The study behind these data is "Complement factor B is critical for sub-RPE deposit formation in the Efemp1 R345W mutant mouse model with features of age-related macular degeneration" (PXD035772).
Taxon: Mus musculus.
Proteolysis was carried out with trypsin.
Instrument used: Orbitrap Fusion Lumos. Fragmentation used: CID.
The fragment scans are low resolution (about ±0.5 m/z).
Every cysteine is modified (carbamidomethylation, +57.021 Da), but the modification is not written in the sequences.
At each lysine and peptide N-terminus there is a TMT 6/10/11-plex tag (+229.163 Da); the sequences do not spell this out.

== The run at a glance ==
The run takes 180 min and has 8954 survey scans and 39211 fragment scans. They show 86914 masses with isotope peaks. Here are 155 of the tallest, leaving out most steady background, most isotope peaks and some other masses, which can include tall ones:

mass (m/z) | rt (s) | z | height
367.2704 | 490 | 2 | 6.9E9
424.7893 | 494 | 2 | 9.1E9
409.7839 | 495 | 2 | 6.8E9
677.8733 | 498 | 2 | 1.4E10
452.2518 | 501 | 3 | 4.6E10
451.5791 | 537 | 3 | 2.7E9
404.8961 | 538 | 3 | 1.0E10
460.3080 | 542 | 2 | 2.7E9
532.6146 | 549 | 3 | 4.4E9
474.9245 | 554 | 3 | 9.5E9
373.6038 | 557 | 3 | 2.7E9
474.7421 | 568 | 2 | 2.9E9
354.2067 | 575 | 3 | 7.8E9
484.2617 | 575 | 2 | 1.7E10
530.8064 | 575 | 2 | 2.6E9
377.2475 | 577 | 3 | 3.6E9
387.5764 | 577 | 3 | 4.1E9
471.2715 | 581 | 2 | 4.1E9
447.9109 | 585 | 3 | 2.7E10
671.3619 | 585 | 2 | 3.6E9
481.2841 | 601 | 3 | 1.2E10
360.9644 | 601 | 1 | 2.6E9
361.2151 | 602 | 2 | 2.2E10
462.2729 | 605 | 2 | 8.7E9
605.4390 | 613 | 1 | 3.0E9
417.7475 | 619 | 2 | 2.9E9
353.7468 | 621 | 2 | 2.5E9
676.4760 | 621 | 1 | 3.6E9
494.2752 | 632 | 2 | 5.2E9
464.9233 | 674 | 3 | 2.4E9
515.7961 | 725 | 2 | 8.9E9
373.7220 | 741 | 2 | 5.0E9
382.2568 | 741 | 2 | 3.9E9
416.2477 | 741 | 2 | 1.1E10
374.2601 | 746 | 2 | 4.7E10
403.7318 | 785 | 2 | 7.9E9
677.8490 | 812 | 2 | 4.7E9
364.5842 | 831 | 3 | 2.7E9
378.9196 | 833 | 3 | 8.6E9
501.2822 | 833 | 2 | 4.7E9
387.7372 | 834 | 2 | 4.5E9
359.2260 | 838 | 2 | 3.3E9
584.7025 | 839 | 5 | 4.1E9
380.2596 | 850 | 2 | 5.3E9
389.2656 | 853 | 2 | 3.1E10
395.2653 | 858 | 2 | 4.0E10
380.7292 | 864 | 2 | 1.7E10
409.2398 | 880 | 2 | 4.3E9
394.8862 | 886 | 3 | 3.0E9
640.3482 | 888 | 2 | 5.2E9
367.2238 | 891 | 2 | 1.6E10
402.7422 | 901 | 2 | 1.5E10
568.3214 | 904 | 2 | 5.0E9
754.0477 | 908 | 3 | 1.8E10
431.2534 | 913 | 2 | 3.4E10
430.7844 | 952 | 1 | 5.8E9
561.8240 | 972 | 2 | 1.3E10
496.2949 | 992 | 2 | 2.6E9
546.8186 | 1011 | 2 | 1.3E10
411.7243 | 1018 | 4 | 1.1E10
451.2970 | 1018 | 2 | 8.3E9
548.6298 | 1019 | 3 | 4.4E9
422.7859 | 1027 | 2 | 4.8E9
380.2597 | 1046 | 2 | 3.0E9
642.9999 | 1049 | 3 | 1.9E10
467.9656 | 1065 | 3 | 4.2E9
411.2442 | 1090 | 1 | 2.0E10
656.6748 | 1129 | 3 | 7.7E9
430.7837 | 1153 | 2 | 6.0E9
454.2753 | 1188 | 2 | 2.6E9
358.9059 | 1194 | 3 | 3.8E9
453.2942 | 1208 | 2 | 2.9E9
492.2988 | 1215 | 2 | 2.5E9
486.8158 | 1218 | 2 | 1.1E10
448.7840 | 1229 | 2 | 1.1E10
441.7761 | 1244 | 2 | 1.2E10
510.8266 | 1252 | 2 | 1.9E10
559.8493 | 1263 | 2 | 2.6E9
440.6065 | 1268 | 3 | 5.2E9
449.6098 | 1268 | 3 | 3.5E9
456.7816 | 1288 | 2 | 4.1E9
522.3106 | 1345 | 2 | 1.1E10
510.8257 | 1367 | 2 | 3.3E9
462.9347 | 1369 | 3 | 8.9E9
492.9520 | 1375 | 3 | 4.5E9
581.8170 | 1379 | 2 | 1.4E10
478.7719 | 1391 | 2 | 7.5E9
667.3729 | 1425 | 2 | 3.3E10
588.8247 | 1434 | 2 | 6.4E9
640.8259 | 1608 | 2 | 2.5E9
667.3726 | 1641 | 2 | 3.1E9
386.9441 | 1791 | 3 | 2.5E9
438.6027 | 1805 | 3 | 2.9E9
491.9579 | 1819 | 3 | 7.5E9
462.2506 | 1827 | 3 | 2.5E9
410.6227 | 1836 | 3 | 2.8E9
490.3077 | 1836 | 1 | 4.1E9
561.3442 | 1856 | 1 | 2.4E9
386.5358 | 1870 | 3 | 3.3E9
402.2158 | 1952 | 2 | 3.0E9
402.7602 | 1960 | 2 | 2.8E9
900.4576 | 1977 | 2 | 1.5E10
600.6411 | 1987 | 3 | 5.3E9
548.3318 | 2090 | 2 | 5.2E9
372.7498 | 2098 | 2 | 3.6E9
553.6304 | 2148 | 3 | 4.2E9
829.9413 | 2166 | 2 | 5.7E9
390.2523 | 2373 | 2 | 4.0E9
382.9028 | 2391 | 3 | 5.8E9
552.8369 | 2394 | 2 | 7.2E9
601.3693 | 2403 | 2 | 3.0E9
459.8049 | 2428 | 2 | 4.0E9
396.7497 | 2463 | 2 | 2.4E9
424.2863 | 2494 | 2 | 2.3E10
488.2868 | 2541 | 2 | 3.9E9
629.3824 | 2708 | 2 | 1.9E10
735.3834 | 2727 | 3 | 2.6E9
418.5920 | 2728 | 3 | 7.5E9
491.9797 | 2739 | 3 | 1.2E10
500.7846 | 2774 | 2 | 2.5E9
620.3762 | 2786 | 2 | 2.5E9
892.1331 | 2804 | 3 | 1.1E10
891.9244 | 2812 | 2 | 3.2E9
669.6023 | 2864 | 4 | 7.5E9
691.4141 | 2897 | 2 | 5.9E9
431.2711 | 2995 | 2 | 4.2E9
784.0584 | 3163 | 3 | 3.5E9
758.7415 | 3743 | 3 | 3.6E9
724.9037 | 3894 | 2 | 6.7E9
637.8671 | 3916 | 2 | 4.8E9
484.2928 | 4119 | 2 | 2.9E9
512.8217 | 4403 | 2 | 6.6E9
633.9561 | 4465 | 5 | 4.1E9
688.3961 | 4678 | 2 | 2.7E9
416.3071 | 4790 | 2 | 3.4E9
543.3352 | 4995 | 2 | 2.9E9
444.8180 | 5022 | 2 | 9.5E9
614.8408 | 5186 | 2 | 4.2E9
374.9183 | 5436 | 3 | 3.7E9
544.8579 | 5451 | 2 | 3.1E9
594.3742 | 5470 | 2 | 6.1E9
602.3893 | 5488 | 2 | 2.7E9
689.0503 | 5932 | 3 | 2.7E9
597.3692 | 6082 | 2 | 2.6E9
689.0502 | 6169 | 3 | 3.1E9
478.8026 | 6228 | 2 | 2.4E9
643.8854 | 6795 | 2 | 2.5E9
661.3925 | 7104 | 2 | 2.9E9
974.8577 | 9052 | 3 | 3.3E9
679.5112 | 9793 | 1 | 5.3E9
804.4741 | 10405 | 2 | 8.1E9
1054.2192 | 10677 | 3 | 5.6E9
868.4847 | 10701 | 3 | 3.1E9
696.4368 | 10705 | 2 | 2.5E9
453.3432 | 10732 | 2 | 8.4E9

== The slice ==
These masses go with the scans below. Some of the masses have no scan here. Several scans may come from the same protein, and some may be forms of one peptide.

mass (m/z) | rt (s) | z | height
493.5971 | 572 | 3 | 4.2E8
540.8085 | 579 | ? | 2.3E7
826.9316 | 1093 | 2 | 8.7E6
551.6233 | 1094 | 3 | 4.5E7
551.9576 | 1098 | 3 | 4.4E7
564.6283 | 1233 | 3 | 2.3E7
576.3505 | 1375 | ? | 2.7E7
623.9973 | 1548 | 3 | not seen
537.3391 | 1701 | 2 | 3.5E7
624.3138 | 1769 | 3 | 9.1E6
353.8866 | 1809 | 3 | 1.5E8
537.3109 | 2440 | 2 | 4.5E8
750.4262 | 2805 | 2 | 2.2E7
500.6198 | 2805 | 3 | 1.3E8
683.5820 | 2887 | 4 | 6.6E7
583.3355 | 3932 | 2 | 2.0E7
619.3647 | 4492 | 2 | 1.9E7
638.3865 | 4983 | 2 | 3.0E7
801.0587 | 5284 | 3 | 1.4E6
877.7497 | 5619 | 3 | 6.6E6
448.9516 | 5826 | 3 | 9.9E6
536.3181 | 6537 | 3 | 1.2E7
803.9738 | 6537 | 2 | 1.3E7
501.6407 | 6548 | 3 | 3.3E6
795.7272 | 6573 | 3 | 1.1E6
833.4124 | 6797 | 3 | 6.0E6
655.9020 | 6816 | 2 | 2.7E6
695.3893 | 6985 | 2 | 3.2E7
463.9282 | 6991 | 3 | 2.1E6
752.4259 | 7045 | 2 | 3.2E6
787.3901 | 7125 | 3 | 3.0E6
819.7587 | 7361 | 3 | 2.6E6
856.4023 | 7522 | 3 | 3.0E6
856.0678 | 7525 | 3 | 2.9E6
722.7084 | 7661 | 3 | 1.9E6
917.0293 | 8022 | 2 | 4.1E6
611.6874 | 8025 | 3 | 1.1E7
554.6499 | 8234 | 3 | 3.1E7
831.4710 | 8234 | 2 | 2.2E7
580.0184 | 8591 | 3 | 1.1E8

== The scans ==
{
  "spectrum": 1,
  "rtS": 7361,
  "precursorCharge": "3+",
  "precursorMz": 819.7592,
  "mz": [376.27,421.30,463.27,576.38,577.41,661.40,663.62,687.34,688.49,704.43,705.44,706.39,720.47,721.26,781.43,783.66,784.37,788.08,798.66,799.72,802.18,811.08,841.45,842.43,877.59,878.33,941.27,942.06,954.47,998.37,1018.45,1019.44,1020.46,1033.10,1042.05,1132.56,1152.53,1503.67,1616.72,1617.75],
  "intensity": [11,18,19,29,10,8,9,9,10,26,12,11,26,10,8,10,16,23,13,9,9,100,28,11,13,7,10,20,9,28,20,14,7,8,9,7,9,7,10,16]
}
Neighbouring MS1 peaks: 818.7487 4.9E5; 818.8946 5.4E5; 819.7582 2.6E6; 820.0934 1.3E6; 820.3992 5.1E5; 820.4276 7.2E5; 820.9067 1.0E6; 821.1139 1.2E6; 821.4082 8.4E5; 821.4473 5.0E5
Peaks accounted for:
576.38	y3
998.37	b16++
841.45	y5
720.47	y11++
704.43	y4
1018.45	b7
463.27	y2
421.30	y5++
784.37	b5-H2O
1019.44	b7 isotope
877.59	b14++
705.44	y4 isotope
842.43	y5 isotope
376.27	y1
577.41	y3 isotope
941.27	b15++
1616.72	b13
687.34	y4-NH3
954.47	y6
1503.67	b12
Matches:
* ETNNNTDLGEDAIHQLSK	0.99

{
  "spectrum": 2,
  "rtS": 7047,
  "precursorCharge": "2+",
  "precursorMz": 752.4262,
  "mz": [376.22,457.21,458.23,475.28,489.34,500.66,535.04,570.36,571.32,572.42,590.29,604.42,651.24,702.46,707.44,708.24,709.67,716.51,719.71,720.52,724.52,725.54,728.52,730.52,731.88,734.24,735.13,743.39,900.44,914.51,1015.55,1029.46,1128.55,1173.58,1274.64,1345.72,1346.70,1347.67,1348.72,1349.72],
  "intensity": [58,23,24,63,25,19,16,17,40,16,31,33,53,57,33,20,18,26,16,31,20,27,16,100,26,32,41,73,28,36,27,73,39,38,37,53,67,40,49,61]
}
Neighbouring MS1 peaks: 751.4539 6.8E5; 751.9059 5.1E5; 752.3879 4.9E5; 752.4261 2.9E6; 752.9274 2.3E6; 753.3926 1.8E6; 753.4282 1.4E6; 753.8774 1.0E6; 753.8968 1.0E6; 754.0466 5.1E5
Peaks accounted for:
1029.46	b7
743.39	parent-H2O++
475.28	y2
376.22	y1
1128.55	b8
1173.58	y8
914.51	y5
604.42	y3
590.29	b4
900.44	b6
1015.55	y6
489.34	b3
458.23	y2-NH3 or y5++
457.21	y2-H2O
Matches:
* TGTTYFEVK	0.99

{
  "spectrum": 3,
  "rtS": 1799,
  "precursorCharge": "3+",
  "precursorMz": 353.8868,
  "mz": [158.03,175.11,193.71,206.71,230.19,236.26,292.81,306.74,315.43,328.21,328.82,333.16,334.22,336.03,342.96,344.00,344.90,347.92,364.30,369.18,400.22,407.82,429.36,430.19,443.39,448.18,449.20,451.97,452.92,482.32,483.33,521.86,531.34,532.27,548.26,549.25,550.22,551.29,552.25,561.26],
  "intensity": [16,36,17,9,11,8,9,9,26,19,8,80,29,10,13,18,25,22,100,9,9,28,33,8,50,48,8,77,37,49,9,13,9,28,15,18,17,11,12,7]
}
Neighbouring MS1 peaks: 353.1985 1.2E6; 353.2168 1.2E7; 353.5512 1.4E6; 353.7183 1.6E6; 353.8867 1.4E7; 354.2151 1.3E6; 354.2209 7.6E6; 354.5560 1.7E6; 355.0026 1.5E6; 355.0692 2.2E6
Peaks accounted for:
364.30	b4++
333.16	y3
443.39	b6++
482.32	b2-NH3
448.18	y4
175.11	y1
407.82	b5++
193.71	b1++
306.74	b3++
483.33	b2-NH3 isotope
449.20	y4 isotope
561.26	y5
Matches:
* RLLDSAR	0.60
* RIIDSAR	0.40

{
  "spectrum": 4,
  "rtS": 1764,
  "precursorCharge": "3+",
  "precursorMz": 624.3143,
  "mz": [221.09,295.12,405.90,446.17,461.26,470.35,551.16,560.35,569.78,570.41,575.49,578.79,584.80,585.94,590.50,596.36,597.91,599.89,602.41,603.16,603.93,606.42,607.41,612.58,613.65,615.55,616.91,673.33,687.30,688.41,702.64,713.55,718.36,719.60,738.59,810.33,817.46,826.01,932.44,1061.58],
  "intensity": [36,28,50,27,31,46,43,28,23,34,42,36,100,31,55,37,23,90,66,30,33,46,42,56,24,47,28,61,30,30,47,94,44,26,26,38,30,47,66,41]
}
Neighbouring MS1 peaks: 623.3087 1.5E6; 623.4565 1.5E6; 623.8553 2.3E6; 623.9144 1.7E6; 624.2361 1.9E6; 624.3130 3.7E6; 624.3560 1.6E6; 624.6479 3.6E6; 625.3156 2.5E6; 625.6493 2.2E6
Peaks accounted for:
584.80	b13+++
713.55	b10++
599.89	b8++
932.44	b6
602.41	y5
673.33	y6
405.90	y7++
826.01	b12++
470.35	y8++
718.36	b4
551.16	b12+++
1061.58	b7
810.33	y7
221.09	y2
817.46	b5
446.17	y4
Matches:
* QTMQVDEHARPQTT	0.99

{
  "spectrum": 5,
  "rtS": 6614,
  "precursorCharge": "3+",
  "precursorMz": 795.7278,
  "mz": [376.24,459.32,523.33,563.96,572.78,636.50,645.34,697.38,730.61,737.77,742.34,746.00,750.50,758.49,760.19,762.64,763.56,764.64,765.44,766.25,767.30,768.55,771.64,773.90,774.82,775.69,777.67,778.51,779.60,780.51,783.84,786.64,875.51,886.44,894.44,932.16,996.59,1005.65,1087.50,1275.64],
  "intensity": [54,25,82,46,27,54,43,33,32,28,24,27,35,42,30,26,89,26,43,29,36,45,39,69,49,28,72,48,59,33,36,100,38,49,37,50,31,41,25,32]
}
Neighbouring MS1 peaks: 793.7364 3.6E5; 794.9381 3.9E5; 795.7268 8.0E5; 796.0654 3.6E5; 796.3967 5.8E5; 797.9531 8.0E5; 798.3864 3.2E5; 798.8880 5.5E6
Peaks accounted for:
523.33	y2
636.50	y3
376.24	y1
932.16	b15++
886.44	b6
563.96	b9-H2O++
765.44	y4
645.34	b4
758.49	b5
1005.65	b16++
875.51	b14++
894.44	y5
750.50	y11++
1275.64	b10
996.59	b16-H2O++
737.77	b12-H2O++ or b12-NH3++
572.78	b9++
1087.50	b8
Matches:
* NATELQNSGMSEEELM[Oxidation]K	0.99

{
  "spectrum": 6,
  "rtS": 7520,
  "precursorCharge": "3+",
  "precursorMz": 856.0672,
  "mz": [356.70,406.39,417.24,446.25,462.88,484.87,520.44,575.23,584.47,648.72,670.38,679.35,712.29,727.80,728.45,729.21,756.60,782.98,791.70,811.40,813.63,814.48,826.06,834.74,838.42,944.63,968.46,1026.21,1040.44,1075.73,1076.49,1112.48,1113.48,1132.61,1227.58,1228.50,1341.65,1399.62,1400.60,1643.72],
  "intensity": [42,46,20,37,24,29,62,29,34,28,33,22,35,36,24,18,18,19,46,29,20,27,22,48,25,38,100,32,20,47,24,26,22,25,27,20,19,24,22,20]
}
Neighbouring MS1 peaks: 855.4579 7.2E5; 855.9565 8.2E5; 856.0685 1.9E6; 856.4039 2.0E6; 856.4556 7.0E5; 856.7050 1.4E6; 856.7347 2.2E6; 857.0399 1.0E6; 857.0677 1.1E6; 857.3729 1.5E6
Peaks accounted for:
520.44	b7++
1075.73	b17++
406.39	b5++
356.70	b4++
944.63	b15++
446.25	b2
727.80	b11++
712.29	b4
584.47	b8++
670.38	b10++
1026.21	b16++
811.40	b5
575.23	b3
1227.58	y10
1112.48	y9
1399.62	y12
462.88	b6++
679.35	y5
1400.60	y12 isotope
1113.48	y9 isotope
417.24	y3
1228.50	y10 isotope
756.60	b12++
Matches:
* TDEHVIDQGDDGDNFYVIER	0.99

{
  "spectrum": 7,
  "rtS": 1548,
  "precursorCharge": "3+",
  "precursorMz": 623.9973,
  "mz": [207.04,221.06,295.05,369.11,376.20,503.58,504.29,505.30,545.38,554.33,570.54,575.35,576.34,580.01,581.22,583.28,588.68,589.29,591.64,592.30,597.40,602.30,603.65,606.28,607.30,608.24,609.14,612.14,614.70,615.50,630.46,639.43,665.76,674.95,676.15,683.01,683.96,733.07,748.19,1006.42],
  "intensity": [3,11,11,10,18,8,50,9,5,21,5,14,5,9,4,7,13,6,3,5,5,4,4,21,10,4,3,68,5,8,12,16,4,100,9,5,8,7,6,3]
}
Peaks accounted for:
674.95	b11-H2O++
504.29	y2
554.33	b8++
376.20	y1
639.43	b10-H2O++
575.35	y3
588.68	b9-H2O++
505.30	y2 isotope
683.96	b11++
545.38	b8-H2O++
576.34	y3 isotope
592.30	a4
602.30	b4-H2O
1006.42	b7
Matches:
* TSTTQEETSTAQK	0.99

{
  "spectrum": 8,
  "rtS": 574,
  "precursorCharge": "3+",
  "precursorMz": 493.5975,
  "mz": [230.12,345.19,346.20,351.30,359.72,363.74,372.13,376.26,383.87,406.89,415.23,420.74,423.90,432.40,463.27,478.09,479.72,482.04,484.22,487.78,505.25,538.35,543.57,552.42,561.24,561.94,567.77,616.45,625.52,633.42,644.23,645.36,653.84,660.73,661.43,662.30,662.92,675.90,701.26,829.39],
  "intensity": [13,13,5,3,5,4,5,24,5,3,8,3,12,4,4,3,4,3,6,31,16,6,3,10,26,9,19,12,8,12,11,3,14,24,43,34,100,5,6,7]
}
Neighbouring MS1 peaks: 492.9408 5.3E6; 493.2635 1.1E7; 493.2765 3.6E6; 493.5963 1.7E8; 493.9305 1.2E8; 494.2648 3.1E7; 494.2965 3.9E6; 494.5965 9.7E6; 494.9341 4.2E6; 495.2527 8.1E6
Peaks accounted for:
661.43	b3
376.26	y1
567.77	y7++
505.25	y2
345.19	b1
633.42	y3
423.90	b5++
644.23	b3-NH3
552.42	b7++
829.39	b5-NH3
484.22	b2-NH3
359.72	b4++
645.36	b3-NH3 isotope
Matches:
* DRCGQQEK	0.99

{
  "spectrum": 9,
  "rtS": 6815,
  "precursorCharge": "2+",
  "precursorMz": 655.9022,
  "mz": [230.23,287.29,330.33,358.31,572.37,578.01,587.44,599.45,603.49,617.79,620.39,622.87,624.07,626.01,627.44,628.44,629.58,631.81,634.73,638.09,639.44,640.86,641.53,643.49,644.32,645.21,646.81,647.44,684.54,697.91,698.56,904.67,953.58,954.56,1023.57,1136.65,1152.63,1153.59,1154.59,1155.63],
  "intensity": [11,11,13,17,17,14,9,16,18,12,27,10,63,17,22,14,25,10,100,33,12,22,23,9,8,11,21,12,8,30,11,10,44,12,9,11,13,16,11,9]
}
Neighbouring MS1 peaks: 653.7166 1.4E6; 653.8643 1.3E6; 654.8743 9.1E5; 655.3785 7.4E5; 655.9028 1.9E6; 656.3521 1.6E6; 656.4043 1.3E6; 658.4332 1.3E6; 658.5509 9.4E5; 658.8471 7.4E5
Peaks accounted for:
953.58	y9
627.44	b5
646.81	parent-H2O++
358.31	b2
330.33	a2
954.56	y9 isotope
287.29	b1
1136.65	b10
1023.57	b9
587.44	y5
684.54	y6
Matches:
* GAPTAPSLVLR	0.85

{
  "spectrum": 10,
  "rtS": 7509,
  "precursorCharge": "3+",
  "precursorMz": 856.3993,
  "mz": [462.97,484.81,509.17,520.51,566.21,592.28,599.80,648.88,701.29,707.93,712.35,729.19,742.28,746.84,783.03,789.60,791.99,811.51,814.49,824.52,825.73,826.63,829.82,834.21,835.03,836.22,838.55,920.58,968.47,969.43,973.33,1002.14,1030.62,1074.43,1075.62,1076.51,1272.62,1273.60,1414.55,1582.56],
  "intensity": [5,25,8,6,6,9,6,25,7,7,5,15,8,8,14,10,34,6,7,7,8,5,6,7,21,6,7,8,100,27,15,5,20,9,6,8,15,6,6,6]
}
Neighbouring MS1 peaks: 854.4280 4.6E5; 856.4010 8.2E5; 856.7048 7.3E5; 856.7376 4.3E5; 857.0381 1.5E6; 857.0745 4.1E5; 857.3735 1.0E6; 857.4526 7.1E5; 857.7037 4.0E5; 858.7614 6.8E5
Peaks accounted for:
707.93	y18+++
520.51	b7++
811.51	b5
712.35	b4
462.97	b6++
Matches:
* TDEHVIDQGDDGDNFYVIER picked at isotope +1	0.35

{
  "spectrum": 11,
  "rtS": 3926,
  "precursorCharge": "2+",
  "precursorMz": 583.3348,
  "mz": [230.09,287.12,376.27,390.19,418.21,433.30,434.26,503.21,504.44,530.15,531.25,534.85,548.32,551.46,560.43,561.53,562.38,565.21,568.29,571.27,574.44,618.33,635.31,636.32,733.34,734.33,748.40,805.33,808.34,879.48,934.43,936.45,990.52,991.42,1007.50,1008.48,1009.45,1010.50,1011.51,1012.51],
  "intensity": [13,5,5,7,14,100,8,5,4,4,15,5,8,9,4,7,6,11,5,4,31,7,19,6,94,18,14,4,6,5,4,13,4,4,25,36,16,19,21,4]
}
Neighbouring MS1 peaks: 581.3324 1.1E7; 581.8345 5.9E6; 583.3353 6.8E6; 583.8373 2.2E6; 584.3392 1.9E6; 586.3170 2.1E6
Peaks accounted for:
433.30	y2
733.34	b5
574.44	parent-H2O++
635.31	y4
734.33	b5 isotope
531.25	b3
748.40	y5
418.21	b2
548.32	y3
434.26	y2 isotope
390.19	a2
636.32	y4 isotope
376.27	y1
879.48	y6
287.12	b1
503.21	a3
Matches:
* GMLSDGK	0.99

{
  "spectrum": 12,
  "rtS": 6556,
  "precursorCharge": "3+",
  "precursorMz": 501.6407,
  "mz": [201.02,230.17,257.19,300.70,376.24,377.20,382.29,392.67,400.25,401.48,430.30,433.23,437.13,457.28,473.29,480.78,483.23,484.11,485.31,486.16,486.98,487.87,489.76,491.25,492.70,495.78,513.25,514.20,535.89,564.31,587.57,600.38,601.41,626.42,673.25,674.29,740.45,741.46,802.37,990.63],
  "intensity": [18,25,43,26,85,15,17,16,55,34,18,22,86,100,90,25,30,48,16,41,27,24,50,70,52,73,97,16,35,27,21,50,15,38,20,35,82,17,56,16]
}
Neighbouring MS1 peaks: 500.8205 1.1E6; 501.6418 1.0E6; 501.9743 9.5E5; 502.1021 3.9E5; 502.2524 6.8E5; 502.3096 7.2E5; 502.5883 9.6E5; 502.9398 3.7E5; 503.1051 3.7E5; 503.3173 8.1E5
Peaks accounted for:
513.25	y2 or b3
376.24	y1
740.45	b5
400.25	b2
600.38	y3
257.19	y2++ or b3++
626.42	b4
564.31	b8++
300.70	y3++
430.30	y5-H2O++
741.46	b5 isotope
382.29	y4++ or b2-H2O
990.63	y6 or b7
601.41	y3 isotope
377.20	y1 isotope
Matches:
* IGIINYSHK	0.99

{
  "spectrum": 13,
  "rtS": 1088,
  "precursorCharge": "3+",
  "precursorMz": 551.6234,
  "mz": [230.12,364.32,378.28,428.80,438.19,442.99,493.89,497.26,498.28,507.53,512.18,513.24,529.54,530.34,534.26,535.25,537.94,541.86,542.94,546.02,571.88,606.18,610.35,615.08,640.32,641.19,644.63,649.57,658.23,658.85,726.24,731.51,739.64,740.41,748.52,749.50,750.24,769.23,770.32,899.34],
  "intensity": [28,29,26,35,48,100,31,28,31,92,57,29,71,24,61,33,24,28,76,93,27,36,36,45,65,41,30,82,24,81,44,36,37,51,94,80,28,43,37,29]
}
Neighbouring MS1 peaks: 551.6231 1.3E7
Peaks accounted for:
442.99	b5++
507.53	b6++
640.32	y5
512.18	y4
615.08	b8++
769.23	y6
739.64	b10++
497.26	b2-NH3
378.28	b4++
658.23	b9++
Matches:
* RQLQEEQSSYR	0.99

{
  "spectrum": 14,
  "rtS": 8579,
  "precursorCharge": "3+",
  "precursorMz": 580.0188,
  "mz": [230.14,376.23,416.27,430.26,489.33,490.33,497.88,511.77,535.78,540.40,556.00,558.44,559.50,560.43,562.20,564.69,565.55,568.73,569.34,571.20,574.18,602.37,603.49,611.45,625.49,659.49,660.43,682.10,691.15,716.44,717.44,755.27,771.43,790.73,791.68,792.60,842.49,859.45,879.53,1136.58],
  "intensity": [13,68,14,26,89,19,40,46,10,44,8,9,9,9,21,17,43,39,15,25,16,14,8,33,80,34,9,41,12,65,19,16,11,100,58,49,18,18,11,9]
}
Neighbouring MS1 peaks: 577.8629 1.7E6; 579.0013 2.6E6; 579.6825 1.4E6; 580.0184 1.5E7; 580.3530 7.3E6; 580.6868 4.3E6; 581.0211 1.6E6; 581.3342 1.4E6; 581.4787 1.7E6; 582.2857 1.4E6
Peaks accounted for:
489.33	y2
625.49	b10++
376.23	y1
716.44	y5
511.77	b7++
540.40	b8++
682.10	b11++
568.73	b9++
659.49	y4
430.26	b6++
490.33	y2 isotope
717.44	y5 isotope
859.45	b6
574.18	parent-H2O+++
602.37	y3
771.43	b5-NH3
879.53	y6
660.43	y4 isotope
1136.58	b9
Matches:
* RTPFGAYGGLLK	0.99

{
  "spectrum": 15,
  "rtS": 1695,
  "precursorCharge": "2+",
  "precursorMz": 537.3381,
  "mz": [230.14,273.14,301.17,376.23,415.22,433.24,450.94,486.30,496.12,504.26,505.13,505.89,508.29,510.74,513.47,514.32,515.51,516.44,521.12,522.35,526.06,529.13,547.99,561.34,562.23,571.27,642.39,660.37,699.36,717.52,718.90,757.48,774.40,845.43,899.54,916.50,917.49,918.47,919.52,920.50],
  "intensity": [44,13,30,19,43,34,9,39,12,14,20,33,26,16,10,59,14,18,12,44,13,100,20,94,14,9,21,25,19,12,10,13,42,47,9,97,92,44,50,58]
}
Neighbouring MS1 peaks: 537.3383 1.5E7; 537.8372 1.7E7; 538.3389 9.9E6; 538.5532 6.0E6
Peaks accounted for: -
Matches: no confident match

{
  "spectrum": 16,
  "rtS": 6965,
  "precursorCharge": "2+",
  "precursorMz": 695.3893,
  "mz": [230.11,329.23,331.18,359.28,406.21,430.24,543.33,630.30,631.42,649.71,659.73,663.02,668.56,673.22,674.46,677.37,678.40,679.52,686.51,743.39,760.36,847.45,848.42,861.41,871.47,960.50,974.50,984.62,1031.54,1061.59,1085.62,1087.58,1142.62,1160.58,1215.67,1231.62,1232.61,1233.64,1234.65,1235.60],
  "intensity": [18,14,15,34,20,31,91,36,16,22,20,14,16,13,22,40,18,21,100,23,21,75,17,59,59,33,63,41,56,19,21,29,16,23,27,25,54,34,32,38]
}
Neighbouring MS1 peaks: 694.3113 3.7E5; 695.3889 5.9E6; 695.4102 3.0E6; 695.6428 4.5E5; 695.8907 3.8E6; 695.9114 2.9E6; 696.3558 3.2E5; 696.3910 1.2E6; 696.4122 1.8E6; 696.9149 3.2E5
Peaks accounted for:
686.51	parent-H2O++
543.33	b3
847.45	y7
974.50	b7
861.41	b6
1031.54	y9
630.30	b4
359.28	b1
960.50	y8
430.24	b2
1087.58	b8
1215.67	b9
743.39	y6-NH3
760.36	y6
848.42	y7 isotope
631.42	b4 isotope
331.18	a1
Matches:
* EALSCAILQR	0.99

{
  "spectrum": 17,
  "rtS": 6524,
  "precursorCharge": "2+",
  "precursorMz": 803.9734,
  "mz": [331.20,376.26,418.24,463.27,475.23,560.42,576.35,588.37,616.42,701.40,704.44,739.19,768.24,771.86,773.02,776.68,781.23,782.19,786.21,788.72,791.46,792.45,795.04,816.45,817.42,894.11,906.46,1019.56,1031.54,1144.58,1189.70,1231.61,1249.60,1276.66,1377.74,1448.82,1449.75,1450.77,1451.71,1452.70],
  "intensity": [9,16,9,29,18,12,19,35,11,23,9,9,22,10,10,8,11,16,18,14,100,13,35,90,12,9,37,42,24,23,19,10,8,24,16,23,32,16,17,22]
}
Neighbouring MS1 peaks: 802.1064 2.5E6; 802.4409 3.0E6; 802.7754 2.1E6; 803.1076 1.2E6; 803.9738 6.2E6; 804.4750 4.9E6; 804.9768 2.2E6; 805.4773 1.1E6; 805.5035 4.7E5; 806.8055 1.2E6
Peaks accounted for:
791.46	y5
816.45	b6
1019.56	y7
906.46	y6
588.37	b4
795.04	parent-H2O++
463.27	y2
1276.66	y10
1031.54	b8
701.40	b5
1144.58	b9
1189.70	y9
576.35	y3
475.23	b3
376.26	y1
792.45	y5 isotope
560.42	a4
817.42	b6 isotope
1231.61	b10
704.44	y4
331.20	b1
418.24	b2
Matches:
* TSGIIDSQISK	0.99

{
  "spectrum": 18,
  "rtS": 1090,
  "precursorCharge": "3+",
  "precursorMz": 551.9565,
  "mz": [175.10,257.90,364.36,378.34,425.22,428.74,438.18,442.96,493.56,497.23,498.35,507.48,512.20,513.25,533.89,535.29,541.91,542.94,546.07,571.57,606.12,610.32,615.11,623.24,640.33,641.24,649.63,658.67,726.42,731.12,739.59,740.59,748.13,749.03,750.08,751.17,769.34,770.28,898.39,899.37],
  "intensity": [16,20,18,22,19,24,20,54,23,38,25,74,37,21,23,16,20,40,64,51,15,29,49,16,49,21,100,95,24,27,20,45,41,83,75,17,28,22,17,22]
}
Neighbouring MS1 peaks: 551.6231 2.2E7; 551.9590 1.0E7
Peaks accounted for:
658.67	b9++
507.48	b6++
442.96	b5++
571.57	b7++
615.11	b8++
640.33	y5
512.20	y4
610.32	b3-NH3
769.34	y6
731.12	b10-H2O++
378.34	b4++
641.24	y5 isotope
257.90	b2++
425.22	y3
898.39	y7
623.24	y5-NH3
175.10	y1
Matches:
* RQLQEEQSSYR picked at isotope +1	0.99

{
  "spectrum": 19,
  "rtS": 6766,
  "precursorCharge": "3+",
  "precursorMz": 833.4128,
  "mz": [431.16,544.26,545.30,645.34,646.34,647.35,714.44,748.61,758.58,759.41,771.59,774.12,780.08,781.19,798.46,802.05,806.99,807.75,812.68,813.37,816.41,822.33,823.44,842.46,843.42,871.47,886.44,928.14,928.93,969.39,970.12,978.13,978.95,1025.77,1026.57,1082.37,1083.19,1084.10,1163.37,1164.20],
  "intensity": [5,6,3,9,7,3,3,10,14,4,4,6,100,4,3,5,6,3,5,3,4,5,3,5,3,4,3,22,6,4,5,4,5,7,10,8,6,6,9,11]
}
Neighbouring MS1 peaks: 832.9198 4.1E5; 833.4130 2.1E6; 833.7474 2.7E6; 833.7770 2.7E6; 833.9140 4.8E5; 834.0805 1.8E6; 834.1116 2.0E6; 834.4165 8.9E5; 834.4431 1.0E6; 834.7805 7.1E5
Peaks accounted for:
758.58	y6
748.61	y12++
645.34	y5
806.99	b12++
544.26	y4
431.16	y3
759.41	y6 isotope
886.44	y7
Matches:
* VM[Oxidation]VATQQEMM[Dioxidation]DAQLTLQQR	0.15
* VM[Oxidation]VATQQEM[Dioxidation]MDAQLTLQQR	0.15
* VMVATQQEM[Dioxidation]M[Oxidation]DAQLTLQQR	0.05

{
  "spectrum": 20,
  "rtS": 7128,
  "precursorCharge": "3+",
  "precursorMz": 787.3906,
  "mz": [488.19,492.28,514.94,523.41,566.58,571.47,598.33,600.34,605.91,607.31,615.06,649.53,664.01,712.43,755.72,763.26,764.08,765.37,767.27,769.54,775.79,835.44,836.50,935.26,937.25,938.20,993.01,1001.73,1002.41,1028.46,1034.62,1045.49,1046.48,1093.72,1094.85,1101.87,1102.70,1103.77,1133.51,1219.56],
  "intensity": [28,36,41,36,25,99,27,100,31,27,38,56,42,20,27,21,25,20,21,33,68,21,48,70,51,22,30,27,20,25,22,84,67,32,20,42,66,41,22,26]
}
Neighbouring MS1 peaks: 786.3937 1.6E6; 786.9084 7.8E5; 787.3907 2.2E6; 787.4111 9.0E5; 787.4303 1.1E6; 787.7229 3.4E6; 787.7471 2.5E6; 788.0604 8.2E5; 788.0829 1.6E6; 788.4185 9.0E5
Peaks accounted for:
571.47	b11++
1045.49	y9
1046.48	y9 isotope
649.53	b13-H2O++
615.06	b12++
523.41	y9++
1093.72	b21++
605.91	b12-H2O++
598.33	b4
1001.73	y21++ or b19++
1219.56	y11
1028.46	b10
712.43	b6
Matches:
* EAPAGGSGDGLSSPSPLEYSPR	0.90

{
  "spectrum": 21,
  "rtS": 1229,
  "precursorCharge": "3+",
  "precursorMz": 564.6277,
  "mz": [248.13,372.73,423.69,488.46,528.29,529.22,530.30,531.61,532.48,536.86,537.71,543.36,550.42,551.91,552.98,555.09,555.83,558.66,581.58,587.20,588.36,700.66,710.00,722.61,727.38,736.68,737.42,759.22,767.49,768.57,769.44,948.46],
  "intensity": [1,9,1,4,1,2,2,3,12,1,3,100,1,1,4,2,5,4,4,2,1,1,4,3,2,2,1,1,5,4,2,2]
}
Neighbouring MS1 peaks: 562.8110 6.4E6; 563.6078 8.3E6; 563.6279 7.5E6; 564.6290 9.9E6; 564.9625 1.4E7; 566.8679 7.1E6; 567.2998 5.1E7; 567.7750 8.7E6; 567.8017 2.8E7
Peaks accounted for:
532.48	y9++
372.73	b5++
558.66	parent-H2O+++
710.00	b11++
948.46	y8
727.38	b5-NH3
Matches:
* GERGDLQSQAM[Oxidation]VR	0.90

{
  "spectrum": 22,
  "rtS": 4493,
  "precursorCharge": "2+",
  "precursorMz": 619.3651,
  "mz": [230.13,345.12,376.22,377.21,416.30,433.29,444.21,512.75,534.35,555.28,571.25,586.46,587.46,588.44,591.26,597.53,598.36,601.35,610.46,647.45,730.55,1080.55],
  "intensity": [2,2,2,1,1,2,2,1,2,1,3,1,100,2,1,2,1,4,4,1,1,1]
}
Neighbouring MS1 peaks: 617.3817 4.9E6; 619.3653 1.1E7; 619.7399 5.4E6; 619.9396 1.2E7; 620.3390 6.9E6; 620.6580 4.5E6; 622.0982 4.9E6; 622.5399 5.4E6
Peaks accounted for:
610.46	parent-H2O++
534.35	y3
376.22	y1
345.12	b1
433.29	y2
444.21	b2
591.26	b3
Matches:
* DVM[Oxidation]ITGK	0.90

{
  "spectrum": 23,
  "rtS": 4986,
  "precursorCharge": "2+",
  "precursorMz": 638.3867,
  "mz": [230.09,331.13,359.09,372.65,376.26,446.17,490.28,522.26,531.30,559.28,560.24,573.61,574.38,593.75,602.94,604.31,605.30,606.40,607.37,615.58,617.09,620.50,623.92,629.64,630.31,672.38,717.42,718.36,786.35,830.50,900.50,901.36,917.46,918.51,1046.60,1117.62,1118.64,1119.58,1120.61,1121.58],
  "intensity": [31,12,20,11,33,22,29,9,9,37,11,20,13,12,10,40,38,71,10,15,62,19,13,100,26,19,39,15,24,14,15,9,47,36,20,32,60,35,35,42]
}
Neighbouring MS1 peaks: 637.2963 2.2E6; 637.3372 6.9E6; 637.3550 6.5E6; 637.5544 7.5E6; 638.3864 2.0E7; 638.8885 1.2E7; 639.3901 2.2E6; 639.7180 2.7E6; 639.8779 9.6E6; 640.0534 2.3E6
Peaks accounted for:
629.64	parent-H2O++
917.46	y6
604.31	y3
717.42	y4
559.28	b3
376.26	y1
490.28	y2
630.31	parent-NH3++
786.35	b5
446.17	b2
359.09	b1
672.38	b4
718.36	y4 isotope
900.50	b6
830.50	y5
331.13	a1
560.24	b3 isotope
901.36	b6 isotope
531.30	a3
Matches:
* ESLLNNK	0.99

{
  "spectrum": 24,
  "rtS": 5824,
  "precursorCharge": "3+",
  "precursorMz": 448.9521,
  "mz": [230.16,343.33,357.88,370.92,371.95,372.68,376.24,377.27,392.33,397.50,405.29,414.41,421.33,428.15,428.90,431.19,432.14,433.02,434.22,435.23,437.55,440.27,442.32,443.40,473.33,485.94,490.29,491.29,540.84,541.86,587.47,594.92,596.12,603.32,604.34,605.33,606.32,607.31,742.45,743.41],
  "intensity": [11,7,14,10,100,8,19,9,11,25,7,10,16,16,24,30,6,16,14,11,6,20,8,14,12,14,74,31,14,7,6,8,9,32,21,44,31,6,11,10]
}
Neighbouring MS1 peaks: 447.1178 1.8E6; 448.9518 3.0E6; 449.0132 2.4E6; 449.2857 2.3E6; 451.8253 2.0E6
Peaks accounted for:
371.95	b4++
490.29	y2
605.33	b3
603.32	y3
491.29	y2 isotope
376.24	y1
428.15	b5++
742.45	b4
370.92	y4++
442.32	b2
343.33	b1
587.47	b3-H2O
Matches:
* LVYHLNK	0.90

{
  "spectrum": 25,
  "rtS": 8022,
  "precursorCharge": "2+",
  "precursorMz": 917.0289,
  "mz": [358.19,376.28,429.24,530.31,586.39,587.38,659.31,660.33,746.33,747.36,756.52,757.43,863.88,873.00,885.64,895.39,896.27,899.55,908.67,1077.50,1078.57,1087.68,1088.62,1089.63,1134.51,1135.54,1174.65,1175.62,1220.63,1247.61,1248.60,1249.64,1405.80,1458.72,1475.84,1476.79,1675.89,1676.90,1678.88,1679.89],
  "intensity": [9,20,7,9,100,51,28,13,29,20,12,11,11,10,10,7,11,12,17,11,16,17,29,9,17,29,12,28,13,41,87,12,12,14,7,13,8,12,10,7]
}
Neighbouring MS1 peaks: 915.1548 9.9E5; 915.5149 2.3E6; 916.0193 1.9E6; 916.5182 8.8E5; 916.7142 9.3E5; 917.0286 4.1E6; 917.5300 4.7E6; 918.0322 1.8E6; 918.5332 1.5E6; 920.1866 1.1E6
Peaks accounted for:
586.39	y3
587.38	y3 isotope
1247.61	b10
746.33	b5
659.31	b4
376.28	y1
1087.68	y8
1134.51	b9
1458.72	y12-NH3
660.33	b4 isotope
1174.65	y9
756.52	y5
1077.50	b8
530.31	b3
358.19	b1
429.24	b2
1475.84	y12
Matches:
* QATESPAYGIPLK	0.99

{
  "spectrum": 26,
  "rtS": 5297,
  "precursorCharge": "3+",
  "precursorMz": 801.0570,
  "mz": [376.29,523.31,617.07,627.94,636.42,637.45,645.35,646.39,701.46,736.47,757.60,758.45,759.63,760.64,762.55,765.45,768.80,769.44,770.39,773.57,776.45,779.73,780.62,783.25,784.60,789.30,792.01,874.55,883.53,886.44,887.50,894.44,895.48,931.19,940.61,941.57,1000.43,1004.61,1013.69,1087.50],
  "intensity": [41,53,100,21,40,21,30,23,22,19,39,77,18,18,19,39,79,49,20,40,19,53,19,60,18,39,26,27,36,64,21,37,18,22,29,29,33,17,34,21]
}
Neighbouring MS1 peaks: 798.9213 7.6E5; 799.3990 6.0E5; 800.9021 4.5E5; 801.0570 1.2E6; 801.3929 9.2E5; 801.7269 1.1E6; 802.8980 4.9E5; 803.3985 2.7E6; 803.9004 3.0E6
Against scan 5, this peptide measures about 15.99 Da heavier. Recurring here: that scan's b4, b6, b8, y1, y2, y3, y4 and y5. Moved by the same mass, divided by the ion's charge: scan 5's b14++ to 883.53, b16++ to 1013.69.
Peaks accounted for:
758.45	b5 or y11++
886.44	b6
523.31	y2
376.29	y1
636.42	y3
765.45	y4
894.44	y5
883.53	b14++
1013.69	b16++
1000.43	b7
645.35	b4
874.55	b14-H2O++
931.19	b15-H2O++
701.46	y10++
887.50	b6 isotope
1087.50	b8
637.45	y3 isotope
895.48	y5 isotope
1004.61	b16-H2O++
Matches:
* NATELQNSGM[Oxidation]SEEELM[Oxidation]K	0.99

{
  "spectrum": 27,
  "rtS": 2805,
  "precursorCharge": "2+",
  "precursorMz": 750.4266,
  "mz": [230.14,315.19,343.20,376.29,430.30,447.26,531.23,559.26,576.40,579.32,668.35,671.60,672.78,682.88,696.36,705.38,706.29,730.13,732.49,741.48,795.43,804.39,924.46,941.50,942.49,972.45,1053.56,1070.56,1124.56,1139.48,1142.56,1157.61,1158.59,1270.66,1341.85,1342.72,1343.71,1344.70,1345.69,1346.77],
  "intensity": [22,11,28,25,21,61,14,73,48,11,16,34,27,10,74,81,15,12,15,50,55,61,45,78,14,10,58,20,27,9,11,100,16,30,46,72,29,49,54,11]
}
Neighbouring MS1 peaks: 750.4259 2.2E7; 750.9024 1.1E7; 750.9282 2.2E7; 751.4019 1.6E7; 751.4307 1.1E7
Peaks accounted for:
1157.61	y8
705.38	y4
941.50	y6
696.36	b4
559.26	b3
804.39	y5
447.26	y2
1053.56	b7
795.43	b5
741.48	parent-H2O++
576.40	y3
924.46	b6
343.20	b1
1124.56	b8
376.29	y1
430.30	b2
1070.56	y7
668.35	a4
1158.59	y8 isotope
706.29	y4 isotope
942.49	y6 isotope
531.23	a3
315.19	a1
579.32	y8++
1139.48	y8-H2O
Matches:
* ISEHVEEAK	0.99

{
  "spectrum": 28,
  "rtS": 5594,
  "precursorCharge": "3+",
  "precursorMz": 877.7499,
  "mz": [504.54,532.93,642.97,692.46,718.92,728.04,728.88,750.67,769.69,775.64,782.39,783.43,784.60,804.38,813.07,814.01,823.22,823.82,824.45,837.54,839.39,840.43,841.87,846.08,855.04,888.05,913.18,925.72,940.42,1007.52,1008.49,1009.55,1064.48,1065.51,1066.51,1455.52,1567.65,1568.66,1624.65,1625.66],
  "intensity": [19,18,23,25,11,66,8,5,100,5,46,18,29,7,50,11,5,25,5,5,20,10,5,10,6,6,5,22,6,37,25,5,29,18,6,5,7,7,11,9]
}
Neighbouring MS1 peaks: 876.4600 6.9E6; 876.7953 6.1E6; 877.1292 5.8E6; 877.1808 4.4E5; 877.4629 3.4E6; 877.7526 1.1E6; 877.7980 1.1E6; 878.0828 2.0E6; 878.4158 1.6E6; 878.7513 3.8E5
Peaks accounted for:
728.04	b11++
813.07	b13++
782.39	y8
1007.52	y11
1064.48	y12
784.60	b12++
692.46	b10++
1008.49	y11 isotope
642.97	b9++
925.72	b16++
839.39	y9
504.54	y11++
1065.51	y12 isotope
783.43	y8 isotope
532.93	y12++
1624.65	b13
840.43	y9 isotope
1625.66	b13 isotope
1568.66	b12 isotope
1567.65	b12
888.05	b15-H2O++
940.42	b6
837.54	y18-H2O++
Matches:
* SCSCSETNEVALGPAGPP[Oxidation]GGP[Oxidation]GLR	0.30

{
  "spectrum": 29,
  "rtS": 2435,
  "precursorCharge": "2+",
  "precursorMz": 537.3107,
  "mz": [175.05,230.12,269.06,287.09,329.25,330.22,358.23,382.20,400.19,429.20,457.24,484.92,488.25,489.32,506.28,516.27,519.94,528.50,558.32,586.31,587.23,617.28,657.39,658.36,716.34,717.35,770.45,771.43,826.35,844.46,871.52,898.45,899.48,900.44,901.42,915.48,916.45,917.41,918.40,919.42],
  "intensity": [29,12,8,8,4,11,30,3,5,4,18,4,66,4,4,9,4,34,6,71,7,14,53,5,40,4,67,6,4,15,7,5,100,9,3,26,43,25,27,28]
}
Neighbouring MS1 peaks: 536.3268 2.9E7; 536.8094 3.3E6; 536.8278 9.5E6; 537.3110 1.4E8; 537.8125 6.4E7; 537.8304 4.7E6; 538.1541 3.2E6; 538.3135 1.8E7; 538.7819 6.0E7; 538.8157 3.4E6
Peaks accounted for:
899.48	b6
586.31	b3
770.45	b5
488.25	y4
657.39	b4
716.34	y6
528.50	parent-H2O++
358.23	b1
175.05	y1
457.24	b2
617.28	y5
330.22	a1
900.44	b6 isotope
287.09	y2-NH3
871.52	a6
587.23	b3 isotope
558.32	a3
771.43	b5 isotope
400.19	y3-NH3
658.36	b4 isotope
717.35	y6 isotope
489.32	y4 isotope
429.20	a2
Matches:
* QVEALER	0.99

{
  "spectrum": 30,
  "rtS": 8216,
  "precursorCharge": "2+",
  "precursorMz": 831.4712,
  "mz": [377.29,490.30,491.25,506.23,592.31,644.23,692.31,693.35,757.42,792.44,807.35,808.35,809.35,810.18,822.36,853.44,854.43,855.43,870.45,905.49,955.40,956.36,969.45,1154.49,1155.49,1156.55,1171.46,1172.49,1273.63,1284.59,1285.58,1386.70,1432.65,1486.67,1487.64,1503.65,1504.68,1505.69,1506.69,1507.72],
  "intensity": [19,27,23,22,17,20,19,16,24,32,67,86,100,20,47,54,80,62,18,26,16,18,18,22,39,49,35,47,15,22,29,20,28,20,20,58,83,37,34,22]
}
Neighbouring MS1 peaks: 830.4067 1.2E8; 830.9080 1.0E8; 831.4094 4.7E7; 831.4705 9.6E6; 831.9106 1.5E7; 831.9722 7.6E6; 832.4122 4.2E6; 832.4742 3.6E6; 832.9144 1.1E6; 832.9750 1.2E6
Peaks accounted for:
822.36	parent-H2O++
792.44	y5
905.49	y6
757.42	b5
644.23	b4
870.45	b6
592.31	y3
Matches:
* DEGLLLAESEK	0.90

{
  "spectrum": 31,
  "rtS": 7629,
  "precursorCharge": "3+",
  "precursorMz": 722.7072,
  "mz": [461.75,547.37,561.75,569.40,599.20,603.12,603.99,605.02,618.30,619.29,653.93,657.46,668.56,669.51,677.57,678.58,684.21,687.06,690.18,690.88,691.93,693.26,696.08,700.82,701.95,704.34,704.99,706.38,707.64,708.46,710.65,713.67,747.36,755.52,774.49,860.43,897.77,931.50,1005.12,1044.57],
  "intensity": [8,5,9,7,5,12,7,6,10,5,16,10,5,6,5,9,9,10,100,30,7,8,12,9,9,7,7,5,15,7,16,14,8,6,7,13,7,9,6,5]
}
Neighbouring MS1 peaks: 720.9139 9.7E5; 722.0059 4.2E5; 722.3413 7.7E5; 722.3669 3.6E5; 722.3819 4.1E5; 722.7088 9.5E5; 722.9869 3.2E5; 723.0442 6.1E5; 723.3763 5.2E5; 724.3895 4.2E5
Peaks accounted for:
690.18	parent-H3PO4+++
710.65	b11++
653.93	b10++
860.43	y7
618.30	b9++
687.06	y12++
561.75	b8++
931.50	y8
747.36	y6
461.75	b6++
774.49	b12++
569.40	b9-H3PO4++
1044.57	y9
706.38	b4-NH3
Matches:
* RLS[Phospho]GAQAELALQEESVR	0.80

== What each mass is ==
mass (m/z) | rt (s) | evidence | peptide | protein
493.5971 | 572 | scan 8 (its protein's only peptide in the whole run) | DRCGQQEK | Orm1 (rests on one peptide)
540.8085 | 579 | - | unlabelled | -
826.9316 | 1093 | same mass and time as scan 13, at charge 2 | RQLQEEQSSYR | Crocc
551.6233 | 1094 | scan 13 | RQLQEEQSSYR | Crocc
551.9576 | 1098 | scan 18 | RQLQEEQSSYR picked at isotope +1 | Crocc
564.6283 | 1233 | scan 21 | GERGDLQSQAM[Oxidation]VR | Col14a1
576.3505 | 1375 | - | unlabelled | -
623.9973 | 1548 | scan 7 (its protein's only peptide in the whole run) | TSTTQEETSTAQK | Ifi205a (rests on one peptide)
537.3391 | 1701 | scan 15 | unlabelled | -
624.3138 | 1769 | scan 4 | QTMQVDEHARPQTT | Acaa2
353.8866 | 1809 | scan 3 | RLLDSAR (I or L uncertain) | Crocc (or a close relative)
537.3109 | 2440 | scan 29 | QVEALER | Crocc
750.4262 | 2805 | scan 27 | ISEHVEEAK | Stx3
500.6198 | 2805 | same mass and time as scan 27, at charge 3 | ISEHVEEAK | Stx3
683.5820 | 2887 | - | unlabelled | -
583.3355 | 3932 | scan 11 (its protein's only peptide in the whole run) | GMLSDGK | Fkbp5 (rests on one peptide)
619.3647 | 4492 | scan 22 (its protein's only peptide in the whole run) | DVM[Oxidation]ITGK | Plxnb2 (rests on one peptide)
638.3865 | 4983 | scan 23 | ESLLNNK | Upf2
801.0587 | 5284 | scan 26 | NATELQNSGM[Oxidation]SEEELM[Oxidation]K | Pex19
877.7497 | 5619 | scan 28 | SCSCSETNEVALGPAGPP[Oxidation]GGP[Oxidation]GLR (only a guess) | Col14a1, if the peptide is right
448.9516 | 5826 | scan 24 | LVYHLNK | Mab21l1
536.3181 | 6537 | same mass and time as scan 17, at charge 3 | TSGIIDSQISK | Stx3
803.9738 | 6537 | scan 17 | TSGIIDSQISK | Stx3
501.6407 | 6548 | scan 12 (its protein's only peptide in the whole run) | IGIINYSHK | Col28a1 (rests on one peptide)
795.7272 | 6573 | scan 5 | NATELQNSGMSEEELM[Oxidation]K | Pex19
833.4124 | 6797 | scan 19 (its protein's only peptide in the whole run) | VM[Oxidation]VATQQEMM[Dioxidation]DAQLTLQQR (only a guess) | Ndufb7, if the peptide is right (rests on one peptide)
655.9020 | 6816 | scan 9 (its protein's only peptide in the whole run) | GAPTAPSLVLR | Celsr1 (rests on one peptide)
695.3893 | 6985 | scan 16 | EALSCAILQR | Crocc
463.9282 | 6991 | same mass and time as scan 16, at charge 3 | EALSCAILQR | Crocc
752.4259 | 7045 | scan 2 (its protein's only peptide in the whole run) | TGTTYFEVK | Expressed sequence AI182371 (A2AS37) (rests on one peptide)
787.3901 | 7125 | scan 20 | EAPAGGSGDGLSSPSPLEYSPR | Crocc
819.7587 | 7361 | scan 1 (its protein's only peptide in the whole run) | ETNNNTDLGEDAIHQLSK | Wdr75 (rests on one peptide)
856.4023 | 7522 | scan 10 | TDEHVIDQGDDGDNFYVIER picked at isotope +1 (only a guess) | Prkar2a, if the peptide is right
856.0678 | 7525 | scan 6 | TDEHVIDQGDDGDNFYVIER | Prkar2a
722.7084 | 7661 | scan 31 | RLS[Phospho]GAQAELALQEESVR (uncertain) | Crocc, if the peptide is right
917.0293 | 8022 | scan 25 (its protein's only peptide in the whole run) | QATESPAYGIPLK | Reep3 (rests on one peptide)
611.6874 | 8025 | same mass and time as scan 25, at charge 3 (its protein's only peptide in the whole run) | QATESPAYGIPLK | Reep3 (rests on one peptide)
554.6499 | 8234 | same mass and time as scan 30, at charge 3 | DEGLLLAESEK | Crocc
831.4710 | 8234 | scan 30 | DEGLLLAESEK | Crocc
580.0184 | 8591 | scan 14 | RTPFGAYGGLLK | Acaa2

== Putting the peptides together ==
- Scans 3, 13, 16, 18, 20, 29 and 30: 6 peptides of Rootletin (Crocc, Q8CJ40). These scans cover residues 148-158, 688-697, 861-867, 1051-1061, 1380-1386 and 1457-1478 of its 2009 residues. 1 of the peptides could also come from a close relative. Scan 31 may belong here too.
- Scans 4 and 14: 2 peptides of 3-ketoacyl-CoA thiolase, mitochondrial (Acaa2, Q8BWT1). These scans cover residues 14-25 and 215-228 of its 397 residues.
- Scans 17 and 27: 2 peptides of Syntaxin-3 (Stx3, Q64704). These scans cover residues 49-57 and 178-188 of its 289 residues.